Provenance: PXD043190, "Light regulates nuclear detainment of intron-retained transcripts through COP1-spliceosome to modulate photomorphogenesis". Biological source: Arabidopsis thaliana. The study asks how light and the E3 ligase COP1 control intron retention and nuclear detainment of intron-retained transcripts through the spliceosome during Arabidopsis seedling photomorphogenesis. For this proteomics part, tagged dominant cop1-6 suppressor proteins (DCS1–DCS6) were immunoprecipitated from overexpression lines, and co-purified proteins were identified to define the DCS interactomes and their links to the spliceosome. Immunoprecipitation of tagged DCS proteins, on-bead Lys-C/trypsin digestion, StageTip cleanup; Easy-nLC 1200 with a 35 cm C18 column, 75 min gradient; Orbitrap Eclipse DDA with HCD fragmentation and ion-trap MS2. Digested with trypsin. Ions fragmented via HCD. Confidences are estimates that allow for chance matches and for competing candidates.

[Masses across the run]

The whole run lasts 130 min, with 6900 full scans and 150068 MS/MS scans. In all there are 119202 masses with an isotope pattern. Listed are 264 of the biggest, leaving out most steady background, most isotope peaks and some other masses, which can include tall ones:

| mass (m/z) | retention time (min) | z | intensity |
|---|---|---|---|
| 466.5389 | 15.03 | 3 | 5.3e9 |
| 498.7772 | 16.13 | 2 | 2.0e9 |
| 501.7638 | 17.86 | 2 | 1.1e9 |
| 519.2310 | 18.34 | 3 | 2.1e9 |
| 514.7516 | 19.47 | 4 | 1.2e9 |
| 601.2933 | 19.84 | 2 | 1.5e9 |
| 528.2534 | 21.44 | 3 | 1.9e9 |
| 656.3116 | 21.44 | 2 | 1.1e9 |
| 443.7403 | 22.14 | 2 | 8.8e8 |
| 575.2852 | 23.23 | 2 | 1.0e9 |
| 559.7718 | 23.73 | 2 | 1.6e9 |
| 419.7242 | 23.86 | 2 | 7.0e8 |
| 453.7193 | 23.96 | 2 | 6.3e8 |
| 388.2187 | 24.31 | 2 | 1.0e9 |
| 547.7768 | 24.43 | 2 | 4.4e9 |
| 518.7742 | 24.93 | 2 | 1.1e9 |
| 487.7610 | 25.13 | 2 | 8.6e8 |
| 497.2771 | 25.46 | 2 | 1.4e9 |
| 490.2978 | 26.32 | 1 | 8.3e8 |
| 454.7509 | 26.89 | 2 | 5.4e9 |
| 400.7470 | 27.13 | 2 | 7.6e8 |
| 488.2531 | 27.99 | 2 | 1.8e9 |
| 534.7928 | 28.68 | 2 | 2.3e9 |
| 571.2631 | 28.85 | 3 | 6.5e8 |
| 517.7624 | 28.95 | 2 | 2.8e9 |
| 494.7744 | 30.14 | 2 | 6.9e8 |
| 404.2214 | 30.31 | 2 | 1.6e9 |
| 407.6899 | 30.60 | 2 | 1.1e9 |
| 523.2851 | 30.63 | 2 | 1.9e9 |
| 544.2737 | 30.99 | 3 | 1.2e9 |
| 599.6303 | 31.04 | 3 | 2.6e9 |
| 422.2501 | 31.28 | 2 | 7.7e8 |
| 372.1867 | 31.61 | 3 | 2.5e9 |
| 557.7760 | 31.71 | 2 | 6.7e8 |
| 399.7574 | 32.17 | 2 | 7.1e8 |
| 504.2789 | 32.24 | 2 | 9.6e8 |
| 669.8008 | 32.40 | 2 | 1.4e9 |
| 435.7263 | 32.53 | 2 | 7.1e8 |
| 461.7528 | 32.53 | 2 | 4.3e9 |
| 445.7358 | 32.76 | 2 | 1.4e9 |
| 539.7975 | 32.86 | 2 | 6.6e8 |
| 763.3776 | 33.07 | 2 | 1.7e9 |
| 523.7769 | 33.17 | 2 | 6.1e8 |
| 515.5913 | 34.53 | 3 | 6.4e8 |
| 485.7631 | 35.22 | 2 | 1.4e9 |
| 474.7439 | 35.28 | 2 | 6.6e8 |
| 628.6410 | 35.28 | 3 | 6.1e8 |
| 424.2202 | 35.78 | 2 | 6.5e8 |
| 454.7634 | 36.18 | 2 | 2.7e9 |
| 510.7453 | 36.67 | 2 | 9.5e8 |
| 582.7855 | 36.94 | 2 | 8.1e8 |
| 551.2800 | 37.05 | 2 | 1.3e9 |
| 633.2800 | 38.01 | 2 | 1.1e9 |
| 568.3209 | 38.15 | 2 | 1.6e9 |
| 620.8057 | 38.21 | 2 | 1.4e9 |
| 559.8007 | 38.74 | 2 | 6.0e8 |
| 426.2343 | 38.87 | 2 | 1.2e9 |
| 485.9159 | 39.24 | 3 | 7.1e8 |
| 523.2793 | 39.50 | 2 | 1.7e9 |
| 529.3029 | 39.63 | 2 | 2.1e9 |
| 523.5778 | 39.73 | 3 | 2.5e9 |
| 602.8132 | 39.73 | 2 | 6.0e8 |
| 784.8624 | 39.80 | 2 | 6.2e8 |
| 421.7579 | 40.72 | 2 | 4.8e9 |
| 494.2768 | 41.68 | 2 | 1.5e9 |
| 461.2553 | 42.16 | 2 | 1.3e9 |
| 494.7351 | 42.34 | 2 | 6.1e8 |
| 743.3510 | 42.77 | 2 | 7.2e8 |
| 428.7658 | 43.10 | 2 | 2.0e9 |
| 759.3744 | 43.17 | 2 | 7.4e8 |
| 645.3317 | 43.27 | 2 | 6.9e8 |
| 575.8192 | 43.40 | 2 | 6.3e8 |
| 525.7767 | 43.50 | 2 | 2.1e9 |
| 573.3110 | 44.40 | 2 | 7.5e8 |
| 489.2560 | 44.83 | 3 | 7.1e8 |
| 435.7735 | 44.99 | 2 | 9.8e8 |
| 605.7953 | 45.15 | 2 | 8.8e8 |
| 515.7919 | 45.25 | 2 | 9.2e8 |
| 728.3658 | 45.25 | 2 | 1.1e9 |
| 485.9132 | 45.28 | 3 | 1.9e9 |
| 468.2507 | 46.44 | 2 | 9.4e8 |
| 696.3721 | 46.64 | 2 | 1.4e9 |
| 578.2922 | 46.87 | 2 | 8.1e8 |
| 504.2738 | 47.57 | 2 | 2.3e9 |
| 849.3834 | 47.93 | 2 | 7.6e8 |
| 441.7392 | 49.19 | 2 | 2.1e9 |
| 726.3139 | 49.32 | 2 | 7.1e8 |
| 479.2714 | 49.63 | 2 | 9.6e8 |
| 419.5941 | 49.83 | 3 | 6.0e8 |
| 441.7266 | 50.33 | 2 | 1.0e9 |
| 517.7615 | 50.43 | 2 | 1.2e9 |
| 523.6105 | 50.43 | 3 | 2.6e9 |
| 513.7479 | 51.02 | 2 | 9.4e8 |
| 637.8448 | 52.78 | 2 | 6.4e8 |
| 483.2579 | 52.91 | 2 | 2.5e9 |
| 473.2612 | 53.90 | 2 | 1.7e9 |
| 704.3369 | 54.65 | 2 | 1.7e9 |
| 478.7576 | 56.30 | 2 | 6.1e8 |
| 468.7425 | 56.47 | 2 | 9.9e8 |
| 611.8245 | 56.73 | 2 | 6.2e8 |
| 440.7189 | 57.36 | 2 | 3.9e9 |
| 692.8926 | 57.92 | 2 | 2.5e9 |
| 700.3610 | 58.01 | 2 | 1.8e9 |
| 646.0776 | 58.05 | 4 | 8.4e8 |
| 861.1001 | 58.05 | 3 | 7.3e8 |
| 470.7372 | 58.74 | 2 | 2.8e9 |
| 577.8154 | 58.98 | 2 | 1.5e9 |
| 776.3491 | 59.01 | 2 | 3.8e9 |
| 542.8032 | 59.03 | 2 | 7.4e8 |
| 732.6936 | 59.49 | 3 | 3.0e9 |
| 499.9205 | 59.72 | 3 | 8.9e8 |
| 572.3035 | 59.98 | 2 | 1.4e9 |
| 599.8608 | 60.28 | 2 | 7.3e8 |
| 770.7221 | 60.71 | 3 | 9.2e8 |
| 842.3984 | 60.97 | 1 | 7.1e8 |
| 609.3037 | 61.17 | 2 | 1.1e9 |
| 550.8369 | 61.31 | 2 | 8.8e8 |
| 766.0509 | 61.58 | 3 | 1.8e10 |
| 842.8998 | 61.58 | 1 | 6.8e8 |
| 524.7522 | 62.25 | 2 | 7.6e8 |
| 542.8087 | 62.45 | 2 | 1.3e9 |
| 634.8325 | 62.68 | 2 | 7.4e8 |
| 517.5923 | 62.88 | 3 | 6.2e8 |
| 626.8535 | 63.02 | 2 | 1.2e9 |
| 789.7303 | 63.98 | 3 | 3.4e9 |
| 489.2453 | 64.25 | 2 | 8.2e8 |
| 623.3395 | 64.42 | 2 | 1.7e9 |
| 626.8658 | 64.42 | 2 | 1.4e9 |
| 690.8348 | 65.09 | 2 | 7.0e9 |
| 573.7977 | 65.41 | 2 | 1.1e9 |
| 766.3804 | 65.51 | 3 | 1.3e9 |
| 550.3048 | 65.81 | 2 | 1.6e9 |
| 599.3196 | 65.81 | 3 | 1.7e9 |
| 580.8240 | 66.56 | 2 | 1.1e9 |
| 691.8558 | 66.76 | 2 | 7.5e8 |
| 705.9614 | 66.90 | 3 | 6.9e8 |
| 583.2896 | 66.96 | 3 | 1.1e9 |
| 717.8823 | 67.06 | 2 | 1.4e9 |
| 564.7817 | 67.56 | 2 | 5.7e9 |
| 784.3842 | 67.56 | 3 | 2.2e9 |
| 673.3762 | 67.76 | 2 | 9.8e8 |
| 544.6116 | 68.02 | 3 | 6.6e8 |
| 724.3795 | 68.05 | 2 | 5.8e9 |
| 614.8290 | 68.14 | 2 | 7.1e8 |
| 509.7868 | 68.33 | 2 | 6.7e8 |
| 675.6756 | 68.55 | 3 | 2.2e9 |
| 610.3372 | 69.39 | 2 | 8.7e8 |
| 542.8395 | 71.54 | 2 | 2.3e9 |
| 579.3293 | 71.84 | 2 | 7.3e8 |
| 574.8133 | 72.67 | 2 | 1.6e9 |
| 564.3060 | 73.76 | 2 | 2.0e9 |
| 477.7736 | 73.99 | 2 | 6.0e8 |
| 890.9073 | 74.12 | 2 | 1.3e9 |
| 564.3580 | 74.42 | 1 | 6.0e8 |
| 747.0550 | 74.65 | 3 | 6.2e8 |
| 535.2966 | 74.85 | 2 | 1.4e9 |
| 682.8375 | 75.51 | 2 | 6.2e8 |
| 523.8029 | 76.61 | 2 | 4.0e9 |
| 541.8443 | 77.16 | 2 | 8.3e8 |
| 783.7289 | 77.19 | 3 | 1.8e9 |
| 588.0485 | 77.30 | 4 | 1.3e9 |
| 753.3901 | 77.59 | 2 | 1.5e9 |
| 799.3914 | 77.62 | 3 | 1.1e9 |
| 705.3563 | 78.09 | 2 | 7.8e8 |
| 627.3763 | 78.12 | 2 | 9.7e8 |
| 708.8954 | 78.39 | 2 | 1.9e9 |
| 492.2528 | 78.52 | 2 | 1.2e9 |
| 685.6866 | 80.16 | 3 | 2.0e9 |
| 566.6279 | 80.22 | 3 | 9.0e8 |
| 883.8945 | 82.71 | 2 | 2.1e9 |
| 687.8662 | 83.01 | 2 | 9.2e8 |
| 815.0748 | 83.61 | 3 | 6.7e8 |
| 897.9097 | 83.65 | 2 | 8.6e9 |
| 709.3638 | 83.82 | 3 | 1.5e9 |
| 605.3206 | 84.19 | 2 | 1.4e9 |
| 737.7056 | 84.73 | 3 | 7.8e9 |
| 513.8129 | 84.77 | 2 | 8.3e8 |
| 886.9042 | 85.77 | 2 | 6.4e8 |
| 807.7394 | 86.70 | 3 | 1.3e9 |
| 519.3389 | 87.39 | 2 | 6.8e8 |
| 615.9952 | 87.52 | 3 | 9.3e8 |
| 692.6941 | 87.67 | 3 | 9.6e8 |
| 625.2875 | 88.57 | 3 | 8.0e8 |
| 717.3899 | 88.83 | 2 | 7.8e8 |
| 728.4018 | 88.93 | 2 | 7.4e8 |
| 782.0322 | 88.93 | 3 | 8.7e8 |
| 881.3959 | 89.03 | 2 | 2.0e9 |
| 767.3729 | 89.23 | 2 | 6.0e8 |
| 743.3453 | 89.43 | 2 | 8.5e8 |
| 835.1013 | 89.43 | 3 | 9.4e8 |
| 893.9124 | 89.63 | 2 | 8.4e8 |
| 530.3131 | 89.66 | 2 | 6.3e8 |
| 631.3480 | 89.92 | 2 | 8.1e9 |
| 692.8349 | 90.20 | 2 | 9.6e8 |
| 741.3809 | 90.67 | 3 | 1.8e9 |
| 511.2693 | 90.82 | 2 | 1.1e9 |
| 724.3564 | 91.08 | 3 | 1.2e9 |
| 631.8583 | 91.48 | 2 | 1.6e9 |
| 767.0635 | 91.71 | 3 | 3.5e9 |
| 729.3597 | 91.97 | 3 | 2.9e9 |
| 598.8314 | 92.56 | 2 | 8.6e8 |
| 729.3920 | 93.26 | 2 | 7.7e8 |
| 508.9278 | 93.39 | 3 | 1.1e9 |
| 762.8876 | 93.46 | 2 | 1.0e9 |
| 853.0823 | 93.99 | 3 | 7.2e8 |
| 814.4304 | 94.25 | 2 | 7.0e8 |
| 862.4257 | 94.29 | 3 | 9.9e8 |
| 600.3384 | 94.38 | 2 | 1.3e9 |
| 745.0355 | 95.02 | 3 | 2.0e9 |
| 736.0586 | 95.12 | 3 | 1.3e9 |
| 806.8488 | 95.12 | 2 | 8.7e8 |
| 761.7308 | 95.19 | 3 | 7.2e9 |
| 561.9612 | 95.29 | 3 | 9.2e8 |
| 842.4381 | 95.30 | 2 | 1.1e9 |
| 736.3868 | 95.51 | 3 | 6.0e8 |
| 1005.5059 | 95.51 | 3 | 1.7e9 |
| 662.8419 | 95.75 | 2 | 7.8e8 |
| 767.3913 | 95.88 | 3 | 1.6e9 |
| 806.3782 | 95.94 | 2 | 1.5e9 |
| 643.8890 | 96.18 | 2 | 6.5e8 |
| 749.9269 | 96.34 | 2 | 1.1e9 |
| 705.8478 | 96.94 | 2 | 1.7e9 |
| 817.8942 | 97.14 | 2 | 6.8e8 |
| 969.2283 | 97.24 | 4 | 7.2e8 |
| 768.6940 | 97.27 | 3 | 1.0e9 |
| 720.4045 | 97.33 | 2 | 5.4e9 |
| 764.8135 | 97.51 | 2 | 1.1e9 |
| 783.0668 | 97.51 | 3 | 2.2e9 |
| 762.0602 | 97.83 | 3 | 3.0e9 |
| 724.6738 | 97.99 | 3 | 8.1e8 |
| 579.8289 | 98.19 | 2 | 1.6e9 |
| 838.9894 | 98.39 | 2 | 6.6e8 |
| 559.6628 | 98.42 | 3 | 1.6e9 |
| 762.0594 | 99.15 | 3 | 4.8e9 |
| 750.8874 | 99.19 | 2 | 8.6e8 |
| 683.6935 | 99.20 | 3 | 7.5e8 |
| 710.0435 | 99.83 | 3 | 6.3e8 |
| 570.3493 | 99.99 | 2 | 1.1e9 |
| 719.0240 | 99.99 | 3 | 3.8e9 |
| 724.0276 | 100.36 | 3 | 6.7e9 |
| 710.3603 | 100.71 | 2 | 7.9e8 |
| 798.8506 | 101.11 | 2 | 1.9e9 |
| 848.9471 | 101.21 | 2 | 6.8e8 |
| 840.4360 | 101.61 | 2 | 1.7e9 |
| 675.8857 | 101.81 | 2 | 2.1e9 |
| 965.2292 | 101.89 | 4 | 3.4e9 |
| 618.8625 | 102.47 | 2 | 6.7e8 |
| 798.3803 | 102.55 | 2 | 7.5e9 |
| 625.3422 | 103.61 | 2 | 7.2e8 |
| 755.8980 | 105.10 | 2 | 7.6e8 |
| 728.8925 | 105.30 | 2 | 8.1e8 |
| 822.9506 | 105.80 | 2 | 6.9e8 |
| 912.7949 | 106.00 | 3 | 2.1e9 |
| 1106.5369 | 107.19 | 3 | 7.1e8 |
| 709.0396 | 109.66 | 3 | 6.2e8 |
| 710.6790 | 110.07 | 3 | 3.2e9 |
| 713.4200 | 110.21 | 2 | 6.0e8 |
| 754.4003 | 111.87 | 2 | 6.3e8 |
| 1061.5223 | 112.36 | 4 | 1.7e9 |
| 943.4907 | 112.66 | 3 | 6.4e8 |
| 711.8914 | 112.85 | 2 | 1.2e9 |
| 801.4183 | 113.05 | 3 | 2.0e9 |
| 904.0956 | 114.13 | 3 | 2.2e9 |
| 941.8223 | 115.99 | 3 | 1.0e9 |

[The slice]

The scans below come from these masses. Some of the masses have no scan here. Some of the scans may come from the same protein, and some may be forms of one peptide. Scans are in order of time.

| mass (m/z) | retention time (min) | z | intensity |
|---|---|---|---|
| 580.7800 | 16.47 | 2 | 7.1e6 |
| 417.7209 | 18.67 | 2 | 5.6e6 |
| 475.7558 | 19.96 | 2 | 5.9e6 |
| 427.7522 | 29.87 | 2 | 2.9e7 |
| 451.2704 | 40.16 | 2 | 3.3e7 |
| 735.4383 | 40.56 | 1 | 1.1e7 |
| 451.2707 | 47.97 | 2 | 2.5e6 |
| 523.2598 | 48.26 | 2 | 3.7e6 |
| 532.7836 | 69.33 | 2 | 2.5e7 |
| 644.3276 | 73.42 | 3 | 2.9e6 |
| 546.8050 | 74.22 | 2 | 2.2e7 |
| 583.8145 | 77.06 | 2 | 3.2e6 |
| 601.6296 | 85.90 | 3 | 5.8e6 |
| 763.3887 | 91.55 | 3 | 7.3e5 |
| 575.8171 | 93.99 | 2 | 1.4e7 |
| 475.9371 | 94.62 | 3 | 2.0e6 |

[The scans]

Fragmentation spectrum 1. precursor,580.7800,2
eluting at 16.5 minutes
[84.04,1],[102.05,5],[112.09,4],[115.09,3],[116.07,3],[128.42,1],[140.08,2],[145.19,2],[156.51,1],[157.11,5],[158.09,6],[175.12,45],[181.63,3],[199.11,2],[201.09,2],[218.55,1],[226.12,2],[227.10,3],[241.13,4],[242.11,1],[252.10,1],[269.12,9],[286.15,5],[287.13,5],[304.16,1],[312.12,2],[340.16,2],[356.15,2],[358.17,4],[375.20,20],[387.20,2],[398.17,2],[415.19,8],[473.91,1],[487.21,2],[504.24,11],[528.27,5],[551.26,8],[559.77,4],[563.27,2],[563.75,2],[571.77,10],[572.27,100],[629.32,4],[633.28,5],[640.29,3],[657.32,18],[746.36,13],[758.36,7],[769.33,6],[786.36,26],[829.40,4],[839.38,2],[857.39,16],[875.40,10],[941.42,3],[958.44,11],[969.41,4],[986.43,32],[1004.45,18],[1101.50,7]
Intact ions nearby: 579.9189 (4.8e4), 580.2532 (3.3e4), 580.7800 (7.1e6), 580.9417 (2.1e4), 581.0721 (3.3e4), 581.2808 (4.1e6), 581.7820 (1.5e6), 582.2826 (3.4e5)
Peak labels: 572.27 parent-NH3++, 175.12 y1+, 986.43 b8+, 786.36 b6+, 375.20 y3+, 657.32 b5+, 1004.45 y8+, 857.39 b7+, 746.36 y6+, 504.24 y4+, 958.44 a8+, 571.77 parent-H2O++, 875.40 y7+, 269.12 b2-NH3+, 415.19 b3+, 758.36 a6+, 769.33 b6-NH3+, 158.09 y1-NH3+, 157.11 y1-H2O+, 102.05 imm(E), 528.27 b4+, 286.15 b2+, 633.28 y5+, 287.13 y2-NH3+, 969.41 b8-NH3+, 358.17 y3-NH3+, 112.09 imm(R-NH3), 629.32 a5+, 829.40 a7+, 640.29 b5-NH3+, 387.20 a3+, 839.38 b7-H2O+, 398.17 b3-NH3+, 487.21 y4-NH3+, 201.09 EA internal, 304.16 y2+, 84.04 imm(E-H2O)
Suggested sequence: REEIEEAER (confidence 0.99)

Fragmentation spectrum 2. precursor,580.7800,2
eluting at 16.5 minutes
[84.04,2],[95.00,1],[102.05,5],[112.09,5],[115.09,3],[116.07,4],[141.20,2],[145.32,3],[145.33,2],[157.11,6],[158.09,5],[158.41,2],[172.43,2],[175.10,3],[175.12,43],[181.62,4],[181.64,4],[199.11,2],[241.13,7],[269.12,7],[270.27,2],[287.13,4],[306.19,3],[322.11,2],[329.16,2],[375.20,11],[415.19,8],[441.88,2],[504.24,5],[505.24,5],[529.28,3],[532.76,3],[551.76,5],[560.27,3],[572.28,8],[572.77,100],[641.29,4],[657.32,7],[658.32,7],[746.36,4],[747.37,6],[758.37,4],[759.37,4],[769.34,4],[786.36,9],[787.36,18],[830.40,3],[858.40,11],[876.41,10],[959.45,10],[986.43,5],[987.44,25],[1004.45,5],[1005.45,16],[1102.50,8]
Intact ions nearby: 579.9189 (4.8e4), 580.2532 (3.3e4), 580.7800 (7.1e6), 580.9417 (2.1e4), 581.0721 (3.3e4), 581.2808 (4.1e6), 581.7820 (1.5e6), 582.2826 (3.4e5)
The same precursor as scan 1 and at about the same time. The peaks in common include scan 1's b5+, b6+, b8+, y1+, y3+, y4+, y6+ and y8+.
Peak labels: 175.12 y1+, 375.20 y3+, 786.36 b6+, 415.19 b3+, 657.32 b5+, 269.12 b2-NH3+, 157.11 y1-H2O+, 986.43 b8+, 158.09 y1-NH3+, 504.24 y4+, 102.05 imm(E), 1004.45 y8+, 112.09 imm(R-NH3), 746.36 y6+, 758.37 a6+, 287.13 y2-NH3+, 329.16 b5++, 84.04 imm(E-H2O)
Suggested sequence: REEIEEAER (confidence 0.99)

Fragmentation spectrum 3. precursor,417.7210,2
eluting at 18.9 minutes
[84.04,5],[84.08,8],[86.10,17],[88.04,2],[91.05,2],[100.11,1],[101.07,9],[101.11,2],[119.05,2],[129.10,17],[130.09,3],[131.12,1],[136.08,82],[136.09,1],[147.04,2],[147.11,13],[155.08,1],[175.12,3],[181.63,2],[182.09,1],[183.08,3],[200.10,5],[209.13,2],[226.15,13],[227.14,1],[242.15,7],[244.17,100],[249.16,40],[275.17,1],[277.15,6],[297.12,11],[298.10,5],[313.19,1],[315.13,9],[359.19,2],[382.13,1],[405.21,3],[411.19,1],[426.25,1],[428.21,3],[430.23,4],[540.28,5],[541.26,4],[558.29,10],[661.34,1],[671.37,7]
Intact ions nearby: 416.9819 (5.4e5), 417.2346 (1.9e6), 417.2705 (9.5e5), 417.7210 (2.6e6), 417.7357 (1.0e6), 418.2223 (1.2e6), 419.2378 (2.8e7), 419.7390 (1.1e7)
Peak labels: 244.17 y2+, 136.08 imm(Y), 249.16 a2+, 86.10 imm(L/I), 129.10 y1-H2O+, 147.11 y1+, 226.15 y2-H2O+, 558.29 y5+, 101.07 imm(Q), 315.13 QAD internal, 84.08 imm(K-NH3), 242.15 LQ internal, 671.37 y6+, 277.15 b2+, 540.28 y5-H2O+, 84.04 imm(Q-NH3), 200.10 QA internal, 541.26 y5-NH3+, 430.23 y4+, 130.09 y1-NH3+, 405.21 b3+, 428.21 LQAD internal, 359.19 y3+, 101.11 imm(K), 88.04 imm(D), 227.14 y2-NH3+, 313.19 LQA internal
Suggested sequence: YLQADPK (confidence 0.99)

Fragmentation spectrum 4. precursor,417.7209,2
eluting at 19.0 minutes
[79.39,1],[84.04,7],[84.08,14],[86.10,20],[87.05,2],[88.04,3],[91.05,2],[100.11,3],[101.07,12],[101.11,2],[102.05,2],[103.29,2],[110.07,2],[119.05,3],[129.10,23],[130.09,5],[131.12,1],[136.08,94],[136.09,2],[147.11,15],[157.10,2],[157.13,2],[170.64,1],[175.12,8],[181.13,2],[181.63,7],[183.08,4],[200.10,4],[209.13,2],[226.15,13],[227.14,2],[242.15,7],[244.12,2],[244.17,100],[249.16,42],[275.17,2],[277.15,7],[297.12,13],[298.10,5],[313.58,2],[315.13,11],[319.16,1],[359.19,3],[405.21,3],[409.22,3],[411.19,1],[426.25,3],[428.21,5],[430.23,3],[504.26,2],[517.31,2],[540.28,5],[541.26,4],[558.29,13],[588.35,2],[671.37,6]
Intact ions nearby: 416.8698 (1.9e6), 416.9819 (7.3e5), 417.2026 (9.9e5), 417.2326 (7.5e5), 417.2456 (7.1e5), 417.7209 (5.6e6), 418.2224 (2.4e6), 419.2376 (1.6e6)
The same precursor as scan 3 and at about the same time. Shared peaks include scan 3's b2+, b3+, y1+, y2+, y3+, y4+, y5+ and y6+.
Peak labels: 244.17 y2+, 136.08 imm(Y), 249.16 a2+, 129.10 y1-H2O+, 86.10 imm(L/I), 147.11 y1+, 84.08 imm(K-NH3), 226.15 y2-H2O+, 558.29 y5+, 101.07 imm(Q), 315.13 QAD internal, 242.15 LQ internal, 84.04 imm(Q-NH3), 277.15 b2+, 671.37 y6+, 540.28 y5-H2O+, 130.09 y1-NH3+, 428.21 LQAD internal, 541.26 y5-NH3+, 200.10 QA internal, 88.04 imm(D), 430.23 y4+, 359.19 y3+, 405.21 b3+, 101.11 imm(K), 227.14 y2-NH3+
Suggested sequence: YLQADPK (confidence 0.99)

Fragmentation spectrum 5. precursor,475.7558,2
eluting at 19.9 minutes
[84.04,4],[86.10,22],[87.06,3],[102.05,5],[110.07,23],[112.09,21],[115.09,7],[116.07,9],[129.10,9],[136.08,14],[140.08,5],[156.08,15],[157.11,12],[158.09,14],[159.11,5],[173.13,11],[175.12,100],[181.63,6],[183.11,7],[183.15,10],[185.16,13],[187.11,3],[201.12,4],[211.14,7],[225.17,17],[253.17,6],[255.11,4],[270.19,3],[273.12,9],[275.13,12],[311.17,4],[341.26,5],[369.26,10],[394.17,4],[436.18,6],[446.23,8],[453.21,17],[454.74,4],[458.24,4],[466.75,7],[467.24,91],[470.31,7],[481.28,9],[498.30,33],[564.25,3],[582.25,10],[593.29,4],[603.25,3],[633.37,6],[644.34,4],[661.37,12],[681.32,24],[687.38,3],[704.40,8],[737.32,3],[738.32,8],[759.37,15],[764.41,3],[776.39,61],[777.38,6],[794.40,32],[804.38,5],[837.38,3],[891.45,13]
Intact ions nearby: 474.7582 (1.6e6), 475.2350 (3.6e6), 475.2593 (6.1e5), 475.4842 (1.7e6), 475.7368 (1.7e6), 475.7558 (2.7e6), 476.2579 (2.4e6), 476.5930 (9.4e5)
Peak labels: 175.12 y1+, 467.24 parent-NH3++, 776.39 b6+, 498.30 b4+, 794.40 y6+, 681.32 y5+, 86.10 imm(L/I), 112.09 imm(R-NH3), 453.21 y3+, 759.37 b6-NH3+, 136.08 imm(Y), 158.09 y1-NH3+, 661.37 b5+, 157.11 y1-H2O+, 582.25 y4+, 369.26 b3+, 481.28 b4-NH3+, 273.12 y2-NH3+, 466.75 parent-H2O++, 470.31 a4+, 633.37 a5+, 777.38 y6-NH3+, 436.18 y3-NH3+, 253.17 b2-NH3+, 341.26 a3+, 102.05 imm(E), 644.34 b5-NH3+, 84.04 imm(E-H2O), 270.19 b2+
Suggested sequence: RLVEYDR (confidence 0.99)

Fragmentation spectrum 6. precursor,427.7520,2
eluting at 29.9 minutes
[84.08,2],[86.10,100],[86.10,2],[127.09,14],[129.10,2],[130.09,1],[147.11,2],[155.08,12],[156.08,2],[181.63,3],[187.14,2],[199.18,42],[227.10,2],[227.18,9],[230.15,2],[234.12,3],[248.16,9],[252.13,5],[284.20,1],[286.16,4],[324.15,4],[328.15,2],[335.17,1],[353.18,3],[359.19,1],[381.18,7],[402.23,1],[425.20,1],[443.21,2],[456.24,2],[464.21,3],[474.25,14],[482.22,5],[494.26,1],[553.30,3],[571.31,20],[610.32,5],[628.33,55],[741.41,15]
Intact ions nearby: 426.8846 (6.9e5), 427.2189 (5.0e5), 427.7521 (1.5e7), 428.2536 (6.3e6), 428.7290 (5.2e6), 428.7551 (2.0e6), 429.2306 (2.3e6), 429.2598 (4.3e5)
Peak labels: 86.10 imm(L/I), 628.33 y6+, 199.18 a2+, 571.31 y5+, 741.41 y7+, 474.25 y4+, 127.09 GP-CO internal, 155.08 GP internal, 227.18 b2+, 248.16 y2+, 381.18 GPPE internal, 610.32 y6-H2O+, 252.13 GPP internal, 286.16 y5++, 324.15 PPE internal, 553.30 y5-H2O+, 328.15 PET internal, 227.10 PE internal, 129.10 y1-H2O+, 147.11 y1+, 84.08 imm(K-NH3), 230.15 y2-H2O+, 456.24 y4-H2O+, 359.19 y3-H2O+, 130.09 y1-NH3+, 425.20 PPET internal, 284.20 b3+
Suggested sequence: ILGPPETK (confidence 0.99)

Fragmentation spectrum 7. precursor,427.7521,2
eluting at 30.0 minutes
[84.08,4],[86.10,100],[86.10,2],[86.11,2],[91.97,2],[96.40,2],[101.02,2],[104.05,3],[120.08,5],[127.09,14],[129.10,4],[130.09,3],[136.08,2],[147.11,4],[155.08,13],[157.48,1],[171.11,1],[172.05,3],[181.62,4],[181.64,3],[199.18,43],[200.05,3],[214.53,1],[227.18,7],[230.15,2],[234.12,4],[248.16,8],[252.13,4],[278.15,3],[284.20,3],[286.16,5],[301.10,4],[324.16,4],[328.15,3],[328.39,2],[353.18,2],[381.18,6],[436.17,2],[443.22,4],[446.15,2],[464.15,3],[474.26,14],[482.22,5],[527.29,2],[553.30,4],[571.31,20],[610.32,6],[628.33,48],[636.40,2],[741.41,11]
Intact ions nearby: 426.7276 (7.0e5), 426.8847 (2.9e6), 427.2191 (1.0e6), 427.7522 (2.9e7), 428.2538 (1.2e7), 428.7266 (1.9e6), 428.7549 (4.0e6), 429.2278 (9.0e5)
Same precursor as scan 6 and at about the same time. The peaks in common include that scan's b3+, y1+, y2+, y4+, y5+, y5++, y6+ and y7+.
Peak labels: 86.10 imm(L/I), 628.33 y6+, 199.18 a2+, 571.31 y5+, 127.09 GP-CO internal, 474.26 y4+, 155.08 GP internal, 741.41 y7+, 248.16 y2+, 227.18 b2+, 610.32 y6-H2O+, 381.18 GPPE internal, 286.16 y5++, 147.11 y1+, 129.10 y1-H2O+, 252.13 GPP internal, 324.16 PPE internal, 84.08 imm(K-NH3), 553.30 y5-H2O+, 328.15 PET internal, 284.20 b3+, 130.09 y1-NH3+, 230.15 y2-H2O+, 171.11 LG internal
Suggested sequence: ILGPPETK (confidence 0.99)

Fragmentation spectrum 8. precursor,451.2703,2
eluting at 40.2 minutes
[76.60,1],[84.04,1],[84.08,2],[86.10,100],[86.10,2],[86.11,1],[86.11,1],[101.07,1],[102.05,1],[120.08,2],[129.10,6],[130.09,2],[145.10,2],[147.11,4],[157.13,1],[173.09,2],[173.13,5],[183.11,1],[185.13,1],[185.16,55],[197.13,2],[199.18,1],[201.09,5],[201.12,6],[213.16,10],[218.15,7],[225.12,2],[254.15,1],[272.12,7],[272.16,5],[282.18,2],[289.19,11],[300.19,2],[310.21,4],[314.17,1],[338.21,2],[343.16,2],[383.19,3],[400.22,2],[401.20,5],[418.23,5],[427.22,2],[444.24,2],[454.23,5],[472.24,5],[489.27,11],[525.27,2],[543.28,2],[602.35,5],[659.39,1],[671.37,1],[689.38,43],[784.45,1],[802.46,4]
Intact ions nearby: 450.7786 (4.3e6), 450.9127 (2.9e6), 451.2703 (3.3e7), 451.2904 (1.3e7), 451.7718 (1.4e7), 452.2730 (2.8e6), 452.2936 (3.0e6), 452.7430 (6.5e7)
Peak labels: 86.10 imm(L/I), 185.16 a2+, 689.38 y7+, 489.27 y5+, 289.19 y3+, 213.16 b2+, 272.12 AEA internal, 218.15 y2+, 201.12 y2-NH3+, 129.10 y1-H2O+, 272.16 y3-NH3+, 418.23 y4+, 602.35 y6+, 401.20 y4-NH3+, 201.09 AE internal, 472.24 y5-NH3+, 802.46 y8+, 147.11 y1+, 84.08 imm(K-NH3), 400.22 y4-H2O+, 130.09 y1-NH3+, 173.09 AE-CO internal, 282.18 b3-H2O+, 343.16 AEAA internal, 300.19 b3+, 84.04 imm(E-H2O), 185.13 LA internal, 314.17 LAE internal, 784.45 y8-H2O+, 102.05 imm(E), 157.13 LA-CO internal, 671.37 y7-H2O+
Suggested sequence: VISLAEAAK (confidence 0.99)

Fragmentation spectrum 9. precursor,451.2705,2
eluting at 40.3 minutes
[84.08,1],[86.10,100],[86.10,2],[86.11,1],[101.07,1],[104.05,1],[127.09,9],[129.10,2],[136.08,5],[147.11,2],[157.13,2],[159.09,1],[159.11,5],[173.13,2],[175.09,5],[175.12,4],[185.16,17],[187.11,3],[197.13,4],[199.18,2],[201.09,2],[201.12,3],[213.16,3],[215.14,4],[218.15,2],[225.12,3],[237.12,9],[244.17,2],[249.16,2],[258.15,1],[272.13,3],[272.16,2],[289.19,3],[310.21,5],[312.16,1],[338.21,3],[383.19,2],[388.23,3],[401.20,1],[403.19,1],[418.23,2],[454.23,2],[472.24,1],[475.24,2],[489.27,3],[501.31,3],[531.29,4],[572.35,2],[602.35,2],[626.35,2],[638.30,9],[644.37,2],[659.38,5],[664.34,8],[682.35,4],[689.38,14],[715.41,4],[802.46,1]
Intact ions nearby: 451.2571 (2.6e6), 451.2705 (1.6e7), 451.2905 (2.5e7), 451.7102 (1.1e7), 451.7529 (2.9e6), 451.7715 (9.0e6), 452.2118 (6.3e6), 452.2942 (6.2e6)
Same precursor as scan 8 and at about the same time. Recurring here: that scan's y1+, y2+, y3+, y4+, y5+, y6+, y7+ and y8+.
Peak labels: 86.10 imm(L/I), 185.16 a2+, 689.38 y7+, 289.19 y3+, 213.16 b2+, 489.27 y5+, 272.13 AEA internal, 201.12 y2-NH3+, 218.15 y2+, 272.16 y3-NH3+, 418.23 y4+, 147.11 y1+, 129.10 y1-H2O+, 602.35 y6+, 201.09 AE internal, 401.20 y4-NH3+, 802.46 y8+, 84.08 imm(K-NH3), 472.24 y5-NH3+
Suggested sequence: VISLAEAAK (confidence 0.99)

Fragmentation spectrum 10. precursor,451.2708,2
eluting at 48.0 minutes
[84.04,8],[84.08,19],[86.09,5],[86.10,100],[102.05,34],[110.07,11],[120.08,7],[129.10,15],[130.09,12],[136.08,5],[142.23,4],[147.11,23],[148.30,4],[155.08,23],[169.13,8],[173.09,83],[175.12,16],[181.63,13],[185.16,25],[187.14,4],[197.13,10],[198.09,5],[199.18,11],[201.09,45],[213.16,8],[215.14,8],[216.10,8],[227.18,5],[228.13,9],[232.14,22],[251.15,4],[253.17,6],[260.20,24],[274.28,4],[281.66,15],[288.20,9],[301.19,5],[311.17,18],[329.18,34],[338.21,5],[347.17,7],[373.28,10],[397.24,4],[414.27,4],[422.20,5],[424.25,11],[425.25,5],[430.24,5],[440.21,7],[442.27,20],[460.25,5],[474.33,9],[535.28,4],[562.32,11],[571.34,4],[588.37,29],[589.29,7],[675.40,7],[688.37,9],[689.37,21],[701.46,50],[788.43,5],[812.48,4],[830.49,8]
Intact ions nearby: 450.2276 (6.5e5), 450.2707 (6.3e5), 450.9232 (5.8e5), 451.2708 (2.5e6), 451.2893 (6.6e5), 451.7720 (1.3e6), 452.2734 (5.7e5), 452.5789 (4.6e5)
Peak labels: 86.10 imm(L/I), 173.09 a2+, 701.46 y6+, 201.09 b2+, 102.05 imm(E), 329.18 INT internal, 588.37 y5+, 260.20 y2+, 147.11 y1+, 442.27 parent-H2O++, 84.08 imm(K-NH3), 311.17 INT-H2O internal, 129.10 y1-H2O+, 130.09 y1-NH3+, 199.18 LI-CO internal, 197.13 TL-H2O internal, 373.28 y3+, 474.33 y4+, 228.13 IN internal, 84.04 imm(E-H2O), 215.14 TL internal, 830.49 y7+, 216.10 NT internal, 227.18 LI internal, 198.09 NT-H2O internal, 571.34 y5-NH3+, 812.48 y7-H2O+, 187.14 TL-CO internal
Suggested sequence: AEINTLIK (confidence 0.99)

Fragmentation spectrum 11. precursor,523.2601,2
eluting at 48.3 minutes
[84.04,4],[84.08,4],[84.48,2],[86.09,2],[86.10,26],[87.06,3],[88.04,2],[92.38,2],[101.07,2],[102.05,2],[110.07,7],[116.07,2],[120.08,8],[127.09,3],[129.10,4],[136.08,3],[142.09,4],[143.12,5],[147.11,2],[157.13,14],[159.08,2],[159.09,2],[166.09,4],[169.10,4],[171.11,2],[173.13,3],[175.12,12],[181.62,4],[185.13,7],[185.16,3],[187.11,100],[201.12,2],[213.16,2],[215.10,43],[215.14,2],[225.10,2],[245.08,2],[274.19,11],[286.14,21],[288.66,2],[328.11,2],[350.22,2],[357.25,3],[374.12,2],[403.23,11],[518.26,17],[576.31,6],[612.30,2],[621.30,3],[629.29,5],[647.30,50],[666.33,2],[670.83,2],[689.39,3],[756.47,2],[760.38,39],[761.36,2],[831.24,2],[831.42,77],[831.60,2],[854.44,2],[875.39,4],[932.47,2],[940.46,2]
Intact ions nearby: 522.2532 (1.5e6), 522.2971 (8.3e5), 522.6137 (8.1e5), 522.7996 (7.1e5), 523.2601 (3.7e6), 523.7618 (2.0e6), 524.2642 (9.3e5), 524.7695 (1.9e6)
Peak labels: 187.11 a2+, 831.42 y7+, 647.30 y5+, 215.10 b2+, 760.38 y6+, 86.10 imm(L/I), 286.14 b3+, 518.26 y4+, 157.13 AL-CO internal, 175.12 y1+, 403.23 y3+, 274.19 y2+, 185.13 AL internal, 143.12 VA-CO internal, 629.29 y5-H2O+, 84.04 imm(E-H2O), 245.08 ED internal, 102.05 imm(E), 171.11 VA internal, 88.04 a1+, 374.12 EDE internal
Suggested sequence: DVALEDEVR (confidence 0.99)

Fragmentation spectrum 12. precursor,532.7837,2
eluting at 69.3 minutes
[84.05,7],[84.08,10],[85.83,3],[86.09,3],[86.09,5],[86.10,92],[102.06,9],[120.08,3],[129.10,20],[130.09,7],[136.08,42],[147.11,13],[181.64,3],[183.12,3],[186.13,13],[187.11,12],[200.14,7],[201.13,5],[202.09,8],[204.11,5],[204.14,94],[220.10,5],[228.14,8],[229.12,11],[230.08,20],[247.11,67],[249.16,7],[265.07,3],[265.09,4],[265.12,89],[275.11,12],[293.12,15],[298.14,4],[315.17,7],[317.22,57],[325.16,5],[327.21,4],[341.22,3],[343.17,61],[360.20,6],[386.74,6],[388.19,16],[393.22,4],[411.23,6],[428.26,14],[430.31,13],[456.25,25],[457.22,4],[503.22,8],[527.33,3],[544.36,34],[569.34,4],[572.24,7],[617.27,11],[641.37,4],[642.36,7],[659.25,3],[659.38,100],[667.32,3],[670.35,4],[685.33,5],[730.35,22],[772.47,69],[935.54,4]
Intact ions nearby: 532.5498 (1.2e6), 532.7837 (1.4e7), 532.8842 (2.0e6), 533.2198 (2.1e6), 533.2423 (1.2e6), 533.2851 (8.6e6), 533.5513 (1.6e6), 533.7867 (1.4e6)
Peak labels: 659.38 y6+, 204.14 y2+, 86.10 imm(L/I), 265.12 a2+, 772.47 y7+, 343.17 LDN internal, 317.22 y3+, 136.08 imm(Y), 544.36 y5+, 456.25 LDNI internal, 730.35 b6-H2O+, 129.10 y1-H2O+, 230.08 DN internal, 388.19 b3-H2O+, 293.12 b2+, 147.11 y1+, 430.31 y4+, 186.13 y2-H2O+, 275.11 b2-H2O+, 187.11 y2-NH3+, 617.27 b5-H2O+, 229.12 LD internal, 84.08 imm(K-NH3), 102.06 a1+, 503.22 b4-H2O+, 228.14 NI internal, 642.36 y6-NH3+, 130.09 y1-NH3+, 84.05 imm(E-H2O), 200.14 NI-CO internal, 386.74 y7++, 201.13 LD-CO internal, 935.54 y8+, 641.37 y6-H2O+, 527.33 y5-NH3+, 341.22 NII internal
Suggested sequence: EYLDNIIGK (confidence 0.99)

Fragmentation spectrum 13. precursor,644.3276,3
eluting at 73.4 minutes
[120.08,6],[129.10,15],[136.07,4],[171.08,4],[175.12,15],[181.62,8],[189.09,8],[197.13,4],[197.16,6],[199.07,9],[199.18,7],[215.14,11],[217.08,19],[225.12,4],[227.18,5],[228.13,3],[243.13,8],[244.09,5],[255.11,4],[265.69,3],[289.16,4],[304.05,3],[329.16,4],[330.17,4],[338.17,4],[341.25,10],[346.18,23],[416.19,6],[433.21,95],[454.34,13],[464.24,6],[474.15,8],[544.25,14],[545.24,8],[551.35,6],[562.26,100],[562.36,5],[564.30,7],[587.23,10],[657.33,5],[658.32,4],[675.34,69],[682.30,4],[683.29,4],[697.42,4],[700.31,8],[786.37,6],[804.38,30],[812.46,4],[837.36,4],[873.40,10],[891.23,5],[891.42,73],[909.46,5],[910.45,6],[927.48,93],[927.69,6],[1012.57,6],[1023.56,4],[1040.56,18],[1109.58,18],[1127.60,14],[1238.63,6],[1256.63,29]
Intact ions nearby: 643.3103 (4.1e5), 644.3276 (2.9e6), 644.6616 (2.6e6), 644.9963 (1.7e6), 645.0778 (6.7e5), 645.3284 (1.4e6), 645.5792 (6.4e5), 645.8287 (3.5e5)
Peak labels: 562.26 y5+, 433.21 y4+, 927.48 b8+, 891.42 y8+, 675.34 y6+, 804.38 y7+, 1256.63 b11+, 346.18 y3+, 217.08 SE internal, 1040.56 b9+, 1109.58 b10-H2O+, 175.12 y1+, 1127.60 b10+, 544.25 y5-H2O+, 454.34 b4+, 215.14 EL-CO internal, 873.40 y8-H2O+, 341.25 b3+, 199.07 SE-H2O internal, 189.09 SE-CO internal, 474.15 NEDD internal, 243.13 EL internal, 545.24 y5-NH3+, 564.30 b10++, 199.18 LL-CO internal, 1238.63 b11-H2O+, 786.37 y7-H2O+, 1012.57 a9+, 416.19 y4-NH3+, 551.35 b5-NH3+, 464.24 b8++, 910.45 b8-NH3+, 244.09 NE internal, 909.46 b8-H2O+, 227.18 LL internal, 657.33 y6-H2O+, 289.16 y2+, 338.17 y6++, 658.32 y6-NH3+, 812.46 b7+, 697.42 b6+, 225.12 EL-H2O internal, 329.16 y3-NH3+, 330.17 ISE internal, 682.30 y12++, 228.13 LN internal
Suggested sequence: KVLLNEDDISELESGNR (confidence 0.99)

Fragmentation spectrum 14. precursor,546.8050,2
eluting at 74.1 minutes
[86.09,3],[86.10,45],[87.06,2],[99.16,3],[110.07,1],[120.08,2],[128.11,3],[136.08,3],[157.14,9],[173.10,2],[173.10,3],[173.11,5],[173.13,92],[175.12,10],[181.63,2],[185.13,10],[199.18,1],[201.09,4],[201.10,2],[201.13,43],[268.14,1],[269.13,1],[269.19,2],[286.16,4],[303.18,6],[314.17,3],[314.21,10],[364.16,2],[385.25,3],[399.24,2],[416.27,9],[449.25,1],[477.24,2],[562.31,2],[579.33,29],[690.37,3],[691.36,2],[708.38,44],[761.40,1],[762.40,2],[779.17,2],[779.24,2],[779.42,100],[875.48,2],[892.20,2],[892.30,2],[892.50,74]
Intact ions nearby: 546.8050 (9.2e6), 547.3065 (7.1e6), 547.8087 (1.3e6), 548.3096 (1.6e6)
Peak labels: 779.42 y6+, 173.13 a2+, 892.50 y7+, 86.10 imm(L/I), 708.38 y5+, 201.13 b2+, 579.33 y4+, 175.12 y1+, 314.21 b3+, 185.13 IA internal, 416.27 y3+, 157.14 IA-CO internal, 303.18 y2+, 286.16 y2-NH3+, 201.09 AE internal, 314.17 IAE internal, 385.25 b4+, 690.37 y5-H2O+, 136.08 imm(Y), 477.24 IAEY internal, 364.16 AEY internal, 399.24 y3-NH3+, 562.31 y4-NH3+, 875.48 y7-NH3+, 762.40 y6-NH3+, 691.36 y5-NH3+, 173.10 AE-CO internal, 761.40 y6-H2O+
Suggested sequence: SIIAEYLQR (confidence 0.99)

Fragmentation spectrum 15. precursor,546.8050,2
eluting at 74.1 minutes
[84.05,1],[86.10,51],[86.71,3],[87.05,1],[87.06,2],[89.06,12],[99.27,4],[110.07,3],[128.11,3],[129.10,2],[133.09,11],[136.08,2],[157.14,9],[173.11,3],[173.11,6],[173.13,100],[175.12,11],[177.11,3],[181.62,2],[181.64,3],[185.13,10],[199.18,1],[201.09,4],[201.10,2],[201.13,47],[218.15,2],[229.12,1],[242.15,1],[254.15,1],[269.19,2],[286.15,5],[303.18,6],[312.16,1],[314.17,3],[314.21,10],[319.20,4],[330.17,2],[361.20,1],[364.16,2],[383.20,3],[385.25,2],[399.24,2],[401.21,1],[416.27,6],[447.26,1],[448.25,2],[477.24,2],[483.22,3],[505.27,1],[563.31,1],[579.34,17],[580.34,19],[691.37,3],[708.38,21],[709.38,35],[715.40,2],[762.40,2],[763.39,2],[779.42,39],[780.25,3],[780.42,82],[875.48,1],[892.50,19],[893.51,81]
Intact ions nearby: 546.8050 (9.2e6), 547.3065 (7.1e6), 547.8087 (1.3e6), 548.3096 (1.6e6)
The same precursor as scan 14 and at about the same time. The peaks in common include scan 14's b4+, y1+, y2+, y3+, y4+, y5+, y6+ and y7+.
Peak labels: 173.13 a2+, 86.10 imm(L/I), 201.13 b2+, 779.42 y6+, 708.38 y5+, 892.50 y7+, 579.34 y4+, 175.12 y1+, 185.13 IA internal, 314.21 b3+, 157.14 IA-CO internal, 416.27 y3+, 303.18 y2+, 286.15 y2-NH3+, 201.09 AE internal, 314.17 IAE internal, 364.16 AEY internal, 385.25 b4+, 136.08 imm(Y), 399.24 y3-NH3+, 477.24 IAEY internal, 242.15 LQ internal, 875.48 y7-NH3+, 84.05 imm(E-H2O)
Suggested sequence: SIIAEYLQR (confidence 0.99)

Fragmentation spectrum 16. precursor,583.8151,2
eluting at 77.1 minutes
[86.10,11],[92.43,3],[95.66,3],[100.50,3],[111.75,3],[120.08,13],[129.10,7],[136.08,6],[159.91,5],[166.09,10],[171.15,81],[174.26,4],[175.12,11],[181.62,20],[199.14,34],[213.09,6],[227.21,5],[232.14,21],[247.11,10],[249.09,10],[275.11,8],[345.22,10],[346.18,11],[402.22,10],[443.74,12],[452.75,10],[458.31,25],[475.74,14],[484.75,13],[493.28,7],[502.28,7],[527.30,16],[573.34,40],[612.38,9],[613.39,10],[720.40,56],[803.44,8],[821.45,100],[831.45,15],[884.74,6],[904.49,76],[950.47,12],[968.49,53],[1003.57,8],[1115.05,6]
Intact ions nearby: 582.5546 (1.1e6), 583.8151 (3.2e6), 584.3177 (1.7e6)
Peak labels: 821.45 y7+, 171.15 a2+, 904.49 y8-CH4SO+, 720.40 y6+, 968.49 y8+, 573.34 y5+, 199.14 b2+, 458.31 y4+, 232.14 y2+, 475.74 y8-H2O++, 484.75 y8++, 120.08 imm(F), 950.47 y8-H2O+, 175.12 y1+, 346.18 b3+, 86.10 imm(L/I), 247.11 VM(+15.99) internal, 345.22 y3+, 402.22 y7-H2O++, 452.75 y8-CH4SO++, 249.09 M(+15.99)T internal, 803.44 y7-H2O+
Suggested sequence: VVM(+15.99)TFDLIGR (confidence 0.99)

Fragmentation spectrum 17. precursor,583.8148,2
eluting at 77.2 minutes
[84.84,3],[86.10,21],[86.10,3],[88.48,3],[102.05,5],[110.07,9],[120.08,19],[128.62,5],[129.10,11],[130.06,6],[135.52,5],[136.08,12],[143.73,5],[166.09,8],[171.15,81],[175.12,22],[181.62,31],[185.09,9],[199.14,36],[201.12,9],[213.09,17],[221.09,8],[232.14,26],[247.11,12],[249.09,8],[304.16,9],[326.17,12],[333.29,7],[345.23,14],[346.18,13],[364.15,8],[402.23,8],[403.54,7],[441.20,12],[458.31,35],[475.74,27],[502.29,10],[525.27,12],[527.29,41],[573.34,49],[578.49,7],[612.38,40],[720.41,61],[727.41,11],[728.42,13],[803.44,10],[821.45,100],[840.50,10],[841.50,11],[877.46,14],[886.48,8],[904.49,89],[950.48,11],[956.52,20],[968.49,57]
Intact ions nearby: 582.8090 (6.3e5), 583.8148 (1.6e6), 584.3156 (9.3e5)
Same precursor as scan 16 and at about the same time. The peaks in common include scan 16's y1+, y2+, y3+, y4+, y5+, y6+, y7+ and y8+.
Peak labels: 821.45 y7+, 904.49 y8-CH4SO+, 171.15 a2+, 720.41 y6+, 968.49 y8+, 573.34 y5+, 199.14 b2+, 458.31 y4+, 475.74 y8-H2O++, 232.14 y2+, 175.12 y1+, 86.10 imm(L/I), 120.08 imm(F), 345.23 y3+, 346.18 b3+, 525.27 y9-H2O++, 247.11 VM(+15.99) internal, 950.48 y8-H2O+, 803.44 y7-H2O+, 402.23 y7-H2O++, 364.15 TFD internal, 249.09 M(+15.99)T internal
Suggested sequence: VVM(+15.99)TFDLIGR (confidence 0.99)
Likely also present: LPDIDPVLQR [z=2] - 326.17 b3+, 612.38 y5+, 727.41 y6+, 840.50 y7+

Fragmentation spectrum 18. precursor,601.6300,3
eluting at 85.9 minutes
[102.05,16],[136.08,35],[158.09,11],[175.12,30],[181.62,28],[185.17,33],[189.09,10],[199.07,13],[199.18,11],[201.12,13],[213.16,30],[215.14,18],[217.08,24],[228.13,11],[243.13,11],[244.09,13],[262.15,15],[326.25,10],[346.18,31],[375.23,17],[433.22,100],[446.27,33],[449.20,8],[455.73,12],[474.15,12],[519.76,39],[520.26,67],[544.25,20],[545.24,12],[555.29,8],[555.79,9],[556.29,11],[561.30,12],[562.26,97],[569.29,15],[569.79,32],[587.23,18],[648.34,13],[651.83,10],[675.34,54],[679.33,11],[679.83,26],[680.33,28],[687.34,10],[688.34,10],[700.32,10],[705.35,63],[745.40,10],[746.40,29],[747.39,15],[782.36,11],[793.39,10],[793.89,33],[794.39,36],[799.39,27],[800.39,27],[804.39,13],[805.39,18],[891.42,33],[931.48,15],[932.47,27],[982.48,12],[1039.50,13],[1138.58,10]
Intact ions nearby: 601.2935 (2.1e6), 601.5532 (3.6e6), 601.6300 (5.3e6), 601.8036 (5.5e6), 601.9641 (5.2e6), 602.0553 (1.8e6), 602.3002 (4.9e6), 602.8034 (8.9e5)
Compared with scan 13, the neutral mass is about 128.09 Da lighter. Recurring here: scan 13's y1+, y3+, y4+, y5+, y6+, y7+ and y8+. Moved by the same mass: scan 13's b3+ to 213.16 (b2+ here), b4+ to 326.25 (b3+ here), b8+ to 799.39 (b7+ here).
Peak labels: 433.22 y4+, 562.26 y5+, 675.34 y6+, 891.42 y8+, 185.17 a2+, 346.18 y3+, 175.12 y1+, 213.16 b2+, 800.39 b7+ 13C, 799.39 b7+, 544.25 y5-H2O+, 102.05 imm(E), 804.39 y7+, 982.48 b9-NH3+, 474.15 NEDD internal, 158.09 y1-NH3+, 782.36 b7-NH3+, 326.25 b3+
Suggested sequence: VLLNEDDISELESGNR (confidence 0.99)

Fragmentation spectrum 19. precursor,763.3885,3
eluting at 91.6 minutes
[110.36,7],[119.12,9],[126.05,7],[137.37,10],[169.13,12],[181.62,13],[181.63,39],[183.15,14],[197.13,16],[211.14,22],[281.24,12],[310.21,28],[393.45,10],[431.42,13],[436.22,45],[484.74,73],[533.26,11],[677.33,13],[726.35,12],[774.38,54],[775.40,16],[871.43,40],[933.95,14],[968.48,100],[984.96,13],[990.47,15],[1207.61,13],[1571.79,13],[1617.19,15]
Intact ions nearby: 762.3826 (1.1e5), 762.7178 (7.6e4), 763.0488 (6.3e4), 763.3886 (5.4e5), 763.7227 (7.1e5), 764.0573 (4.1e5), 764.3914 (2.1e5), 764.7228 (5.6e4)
Peak labels: 968.48 y10+, 484.74 y10++, 774.38 y8+, 436.22 y4+, 871.43 y9+, 310.21 b3+, 211.14 b2+, 183.15 a2+, 677.33 y7+, 533.26 y5+
Suggested sequence: LPVLDGSFFTKDPPPGSPSSSR (confidence 0.90)

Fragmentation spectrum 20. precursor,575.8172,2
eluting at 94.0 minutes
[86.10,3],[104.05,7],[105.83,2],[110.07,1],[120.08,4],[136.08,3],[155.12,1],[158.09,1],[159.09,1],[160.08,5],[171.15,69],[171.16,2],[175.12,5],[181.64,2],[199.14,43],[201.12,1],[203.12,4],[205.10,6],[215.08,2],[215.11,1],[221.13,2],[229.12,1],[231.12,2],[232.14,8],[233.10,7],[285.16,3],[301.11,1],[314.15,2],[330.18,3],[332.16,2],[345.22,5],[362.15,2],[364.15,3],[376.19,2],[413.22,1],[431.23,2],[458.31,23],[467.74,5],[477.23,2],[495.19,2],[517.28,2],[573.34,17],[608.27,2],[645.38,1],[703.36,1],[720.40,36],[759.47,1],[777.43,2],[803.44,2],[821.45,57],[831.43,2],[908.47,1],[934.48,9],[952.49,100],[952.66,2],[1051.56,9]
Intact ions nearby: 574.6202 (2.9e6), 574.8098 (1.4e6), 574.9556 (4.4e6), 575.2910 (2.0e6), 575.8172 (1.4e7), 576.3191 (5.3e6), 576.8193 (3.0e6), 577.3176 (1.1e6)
Relative to scan 17, this peptide measures about 16.00 Da lighter. Recurring here: scan 17's b2+, y1+, y2+, y3+, y4+, y5+, y6+ and y7+. Shifted by that mass: that scan's b3+ to 330.18, y8+ to 952.49.
Peak labels: 952.49 y8+, 171.15 a2+, 821.45 y7+, 199.14 b2+, 720.40 y6+, 458.31 y4+, 573.34 y5+, 1051.56 y9+, 934.48 y8-H2O+, 232.14 y2+, 233.10 MT internal, 104.05 imm(M), 205.10 MT-CO internal, 467.74 y8-H2O++, 345.22 y3+, 175.12 y1+, 120.08 imm(F), 203.12 VM-CO internal, 86.10 imm(L/I), 364.15 TFD internal, 330.18 b3+, 495.19 MTFD internal, 231.12 VM internal, 803.44 y7-H2O+, 477.23 TFDL internal, 517.28 y9-H2O++, 215.08 MT-H2O internal, 431.23 b4+, 376.19 FDL internal, 332.16 VMT internal, 314.15 VMT-H2O internal, 158.09 y1-NH3+, 229.12 DL internal, 215.11 y2-NH3+, 201.12 DL-CO internal, 413.22 b4-H2O+
Suggested sequence: VVMTFDLIGR (confidence 0.99)

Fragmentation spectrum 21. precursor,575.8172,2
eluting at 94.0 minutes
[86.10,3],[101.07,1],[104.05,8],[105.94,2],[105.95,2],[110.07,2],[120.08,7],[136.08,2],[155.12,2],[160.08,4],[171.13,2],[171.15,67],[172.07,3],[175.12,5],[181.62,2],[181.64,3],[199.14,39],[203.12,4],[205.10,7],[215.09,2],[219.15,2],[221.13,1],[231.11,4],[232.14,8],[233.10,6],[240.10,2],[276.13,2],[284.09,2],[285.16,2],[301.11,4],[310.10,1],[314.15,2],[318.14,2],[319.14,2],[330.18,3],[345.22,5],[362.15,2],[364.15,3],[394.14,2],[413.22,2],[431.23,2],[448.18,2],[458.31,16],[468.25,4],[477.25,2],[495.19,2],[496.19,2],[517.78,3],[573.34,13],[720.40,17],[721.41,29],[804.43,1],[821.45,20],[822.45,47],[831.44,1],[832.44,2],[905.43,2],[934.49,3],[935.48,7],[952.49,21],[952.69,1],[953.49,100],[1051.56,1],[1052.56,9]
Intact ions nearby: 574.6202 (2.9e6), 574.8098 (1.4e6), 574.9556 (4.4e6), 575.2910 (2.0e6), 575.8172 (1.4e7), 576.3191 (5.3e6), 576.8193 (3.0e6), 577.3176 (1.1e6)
Same precursor as scan 20 and at about the same time. Shared peaks include that scan's y2+, y3+, y4+, y5+, y6+, y7+, y8+ and y9+.
Peak labels: 171.15 a2+, 199.14 b2+, 952.49 y8+, 821.45 y7+, 720.40 y6+, 458.31 y4+, 573.34 y5+, 104.05 imm(M), 232.14 y2+, 205.10 MT-CO internal, 120.08 imm(F), 233.10 MT internal, 345.22 y3+, 175.12 y1+, 203.12 VM-CO internal, 231.11 VM internal, 86.10 imm(L/I), 330.18 b3+, 934.49 y8-H2O+, 364.15 TFD internal, 495.19 MTFD internal, 215.09 MT-H2O internal, 413.22 b4-H2O+, 431.23 b4+, 804.43 y7-NH3+, 1051.56 y9+
Suggested sequence: VVMTFDLIGR (confidence 0.99)

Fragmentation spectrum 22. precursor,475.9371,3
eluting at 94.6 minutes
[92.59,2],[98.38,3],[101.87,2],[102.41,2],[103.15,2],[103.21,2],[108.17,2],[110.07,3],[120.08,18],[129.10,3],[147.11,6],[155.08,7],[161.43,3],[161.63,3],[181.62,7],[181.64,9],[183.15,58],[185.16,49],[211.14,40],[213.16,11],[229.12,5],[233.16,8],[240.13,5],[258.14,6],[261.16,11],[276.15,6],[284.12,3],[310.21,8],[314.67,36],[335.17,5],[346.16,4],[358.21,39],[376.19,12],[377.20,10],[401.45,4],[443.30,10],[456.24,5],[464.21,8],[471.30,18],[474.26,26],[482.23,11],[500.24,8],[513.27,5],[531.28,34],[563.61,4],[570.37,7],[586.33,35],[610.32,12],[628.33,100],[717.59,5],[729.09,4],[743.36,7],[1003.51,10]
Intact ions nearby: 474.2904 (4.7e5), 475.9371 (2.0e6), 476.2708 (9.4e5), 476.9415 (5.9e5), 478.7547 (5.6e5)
Peak labels: 628.33 y6+, 183.15 PI-CO internal, 185.16 a2+, 211.14 PI internal, 358.21 PIF internal, 314.67 y6++, 586.33 PIFLD internal, 531.28 y5+, 474.26 y4+, 471.30 PIFL internal, 120.08 imm(F), 376.19 FLD internal, 610.32 y6-H2O+, 213.16 b2+, 482.23 PGPTE internal, 261.16 IF internal, 1003.51 y9+, 377.20 y3+, 310.21 b3+, 233.16 IF-CO internal, 570.37 b5+, 155.08 PG internal, 743.36 y7+, 147.11 y1+, 276.15 y2+, 258.14 y2-H2O+, 513.27 y5-H2O+, 229.12 y4-NH3++, 456.24 y4-H2O+, 129.10 y1-H2O+
Suggested sequence: LVPIFLDPGPTEK (confidence 0.99)

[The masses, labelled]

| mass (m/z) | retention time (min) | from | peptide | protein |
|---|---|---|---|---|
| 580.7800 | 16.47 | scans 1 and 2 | REEIEEAER | F1P2.160 |
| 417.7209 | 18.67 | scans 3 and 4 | YLQADPK | F1P2.160 |
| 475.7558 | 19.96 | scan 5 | RLVEYDR | F1P2.160 |
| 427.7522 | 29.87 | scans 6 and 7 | ILGPPETK | F1P2.160 |
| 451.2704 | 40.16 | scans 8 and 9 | VISLAEAAK | F1P2.160 |
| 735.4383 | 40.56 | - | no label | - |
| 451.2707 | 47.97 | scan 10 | AEINTLIK | TRS120 |
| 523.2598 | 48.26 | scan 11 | DVALEDEVR | TRS120 |
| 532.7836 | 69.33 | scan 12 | EYLDNIIGK | F1P2.160 |
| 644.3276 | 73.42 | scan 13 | KVLLNEDDISELESGNR | F1P2.160 |
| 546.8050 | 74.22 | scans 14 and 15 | SIIAEYLQR | F1P2.160 |
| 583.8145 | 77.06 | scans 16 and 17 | VVM(+15.99)TFDLIGR | F1P2.160 |
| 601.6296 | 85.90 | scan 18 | VLLNEDDISELESGNR | F1P2.160 |
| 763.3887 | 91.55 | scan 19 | LPVLDGSFFTKDPPPGSPSSSR | TRS120 |
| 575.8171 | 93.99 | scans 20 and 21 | VVMTFDLIGR | F1P2.160 |
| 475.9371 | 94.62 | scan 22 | LVPIFLDPGPTEK | F1P2.160 |

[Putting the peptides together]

- Scans 1, 2, 3, 4, 5, 6, 7, 8, 9, 12, 13, 14, 15, 16, 17, 18, 20, 21 and 22: 11 peptides of Transcription regulator/ zinc ion binding protein (F1P2.160, Q9SN77). These scans cover residues 48-56, 60-68, 141-149, 226-232, 268-276, 282-316, 329-341 and 376-382 of its 408 residues.
- Scans 10, 11 and 19: 3 peptides of Trafficking protein particle complex II-specific subunit 120 homolog (TRS120, Q9FY61). These scans cover residues 275-283, 955-976 and 987-994 of its 1186 residues.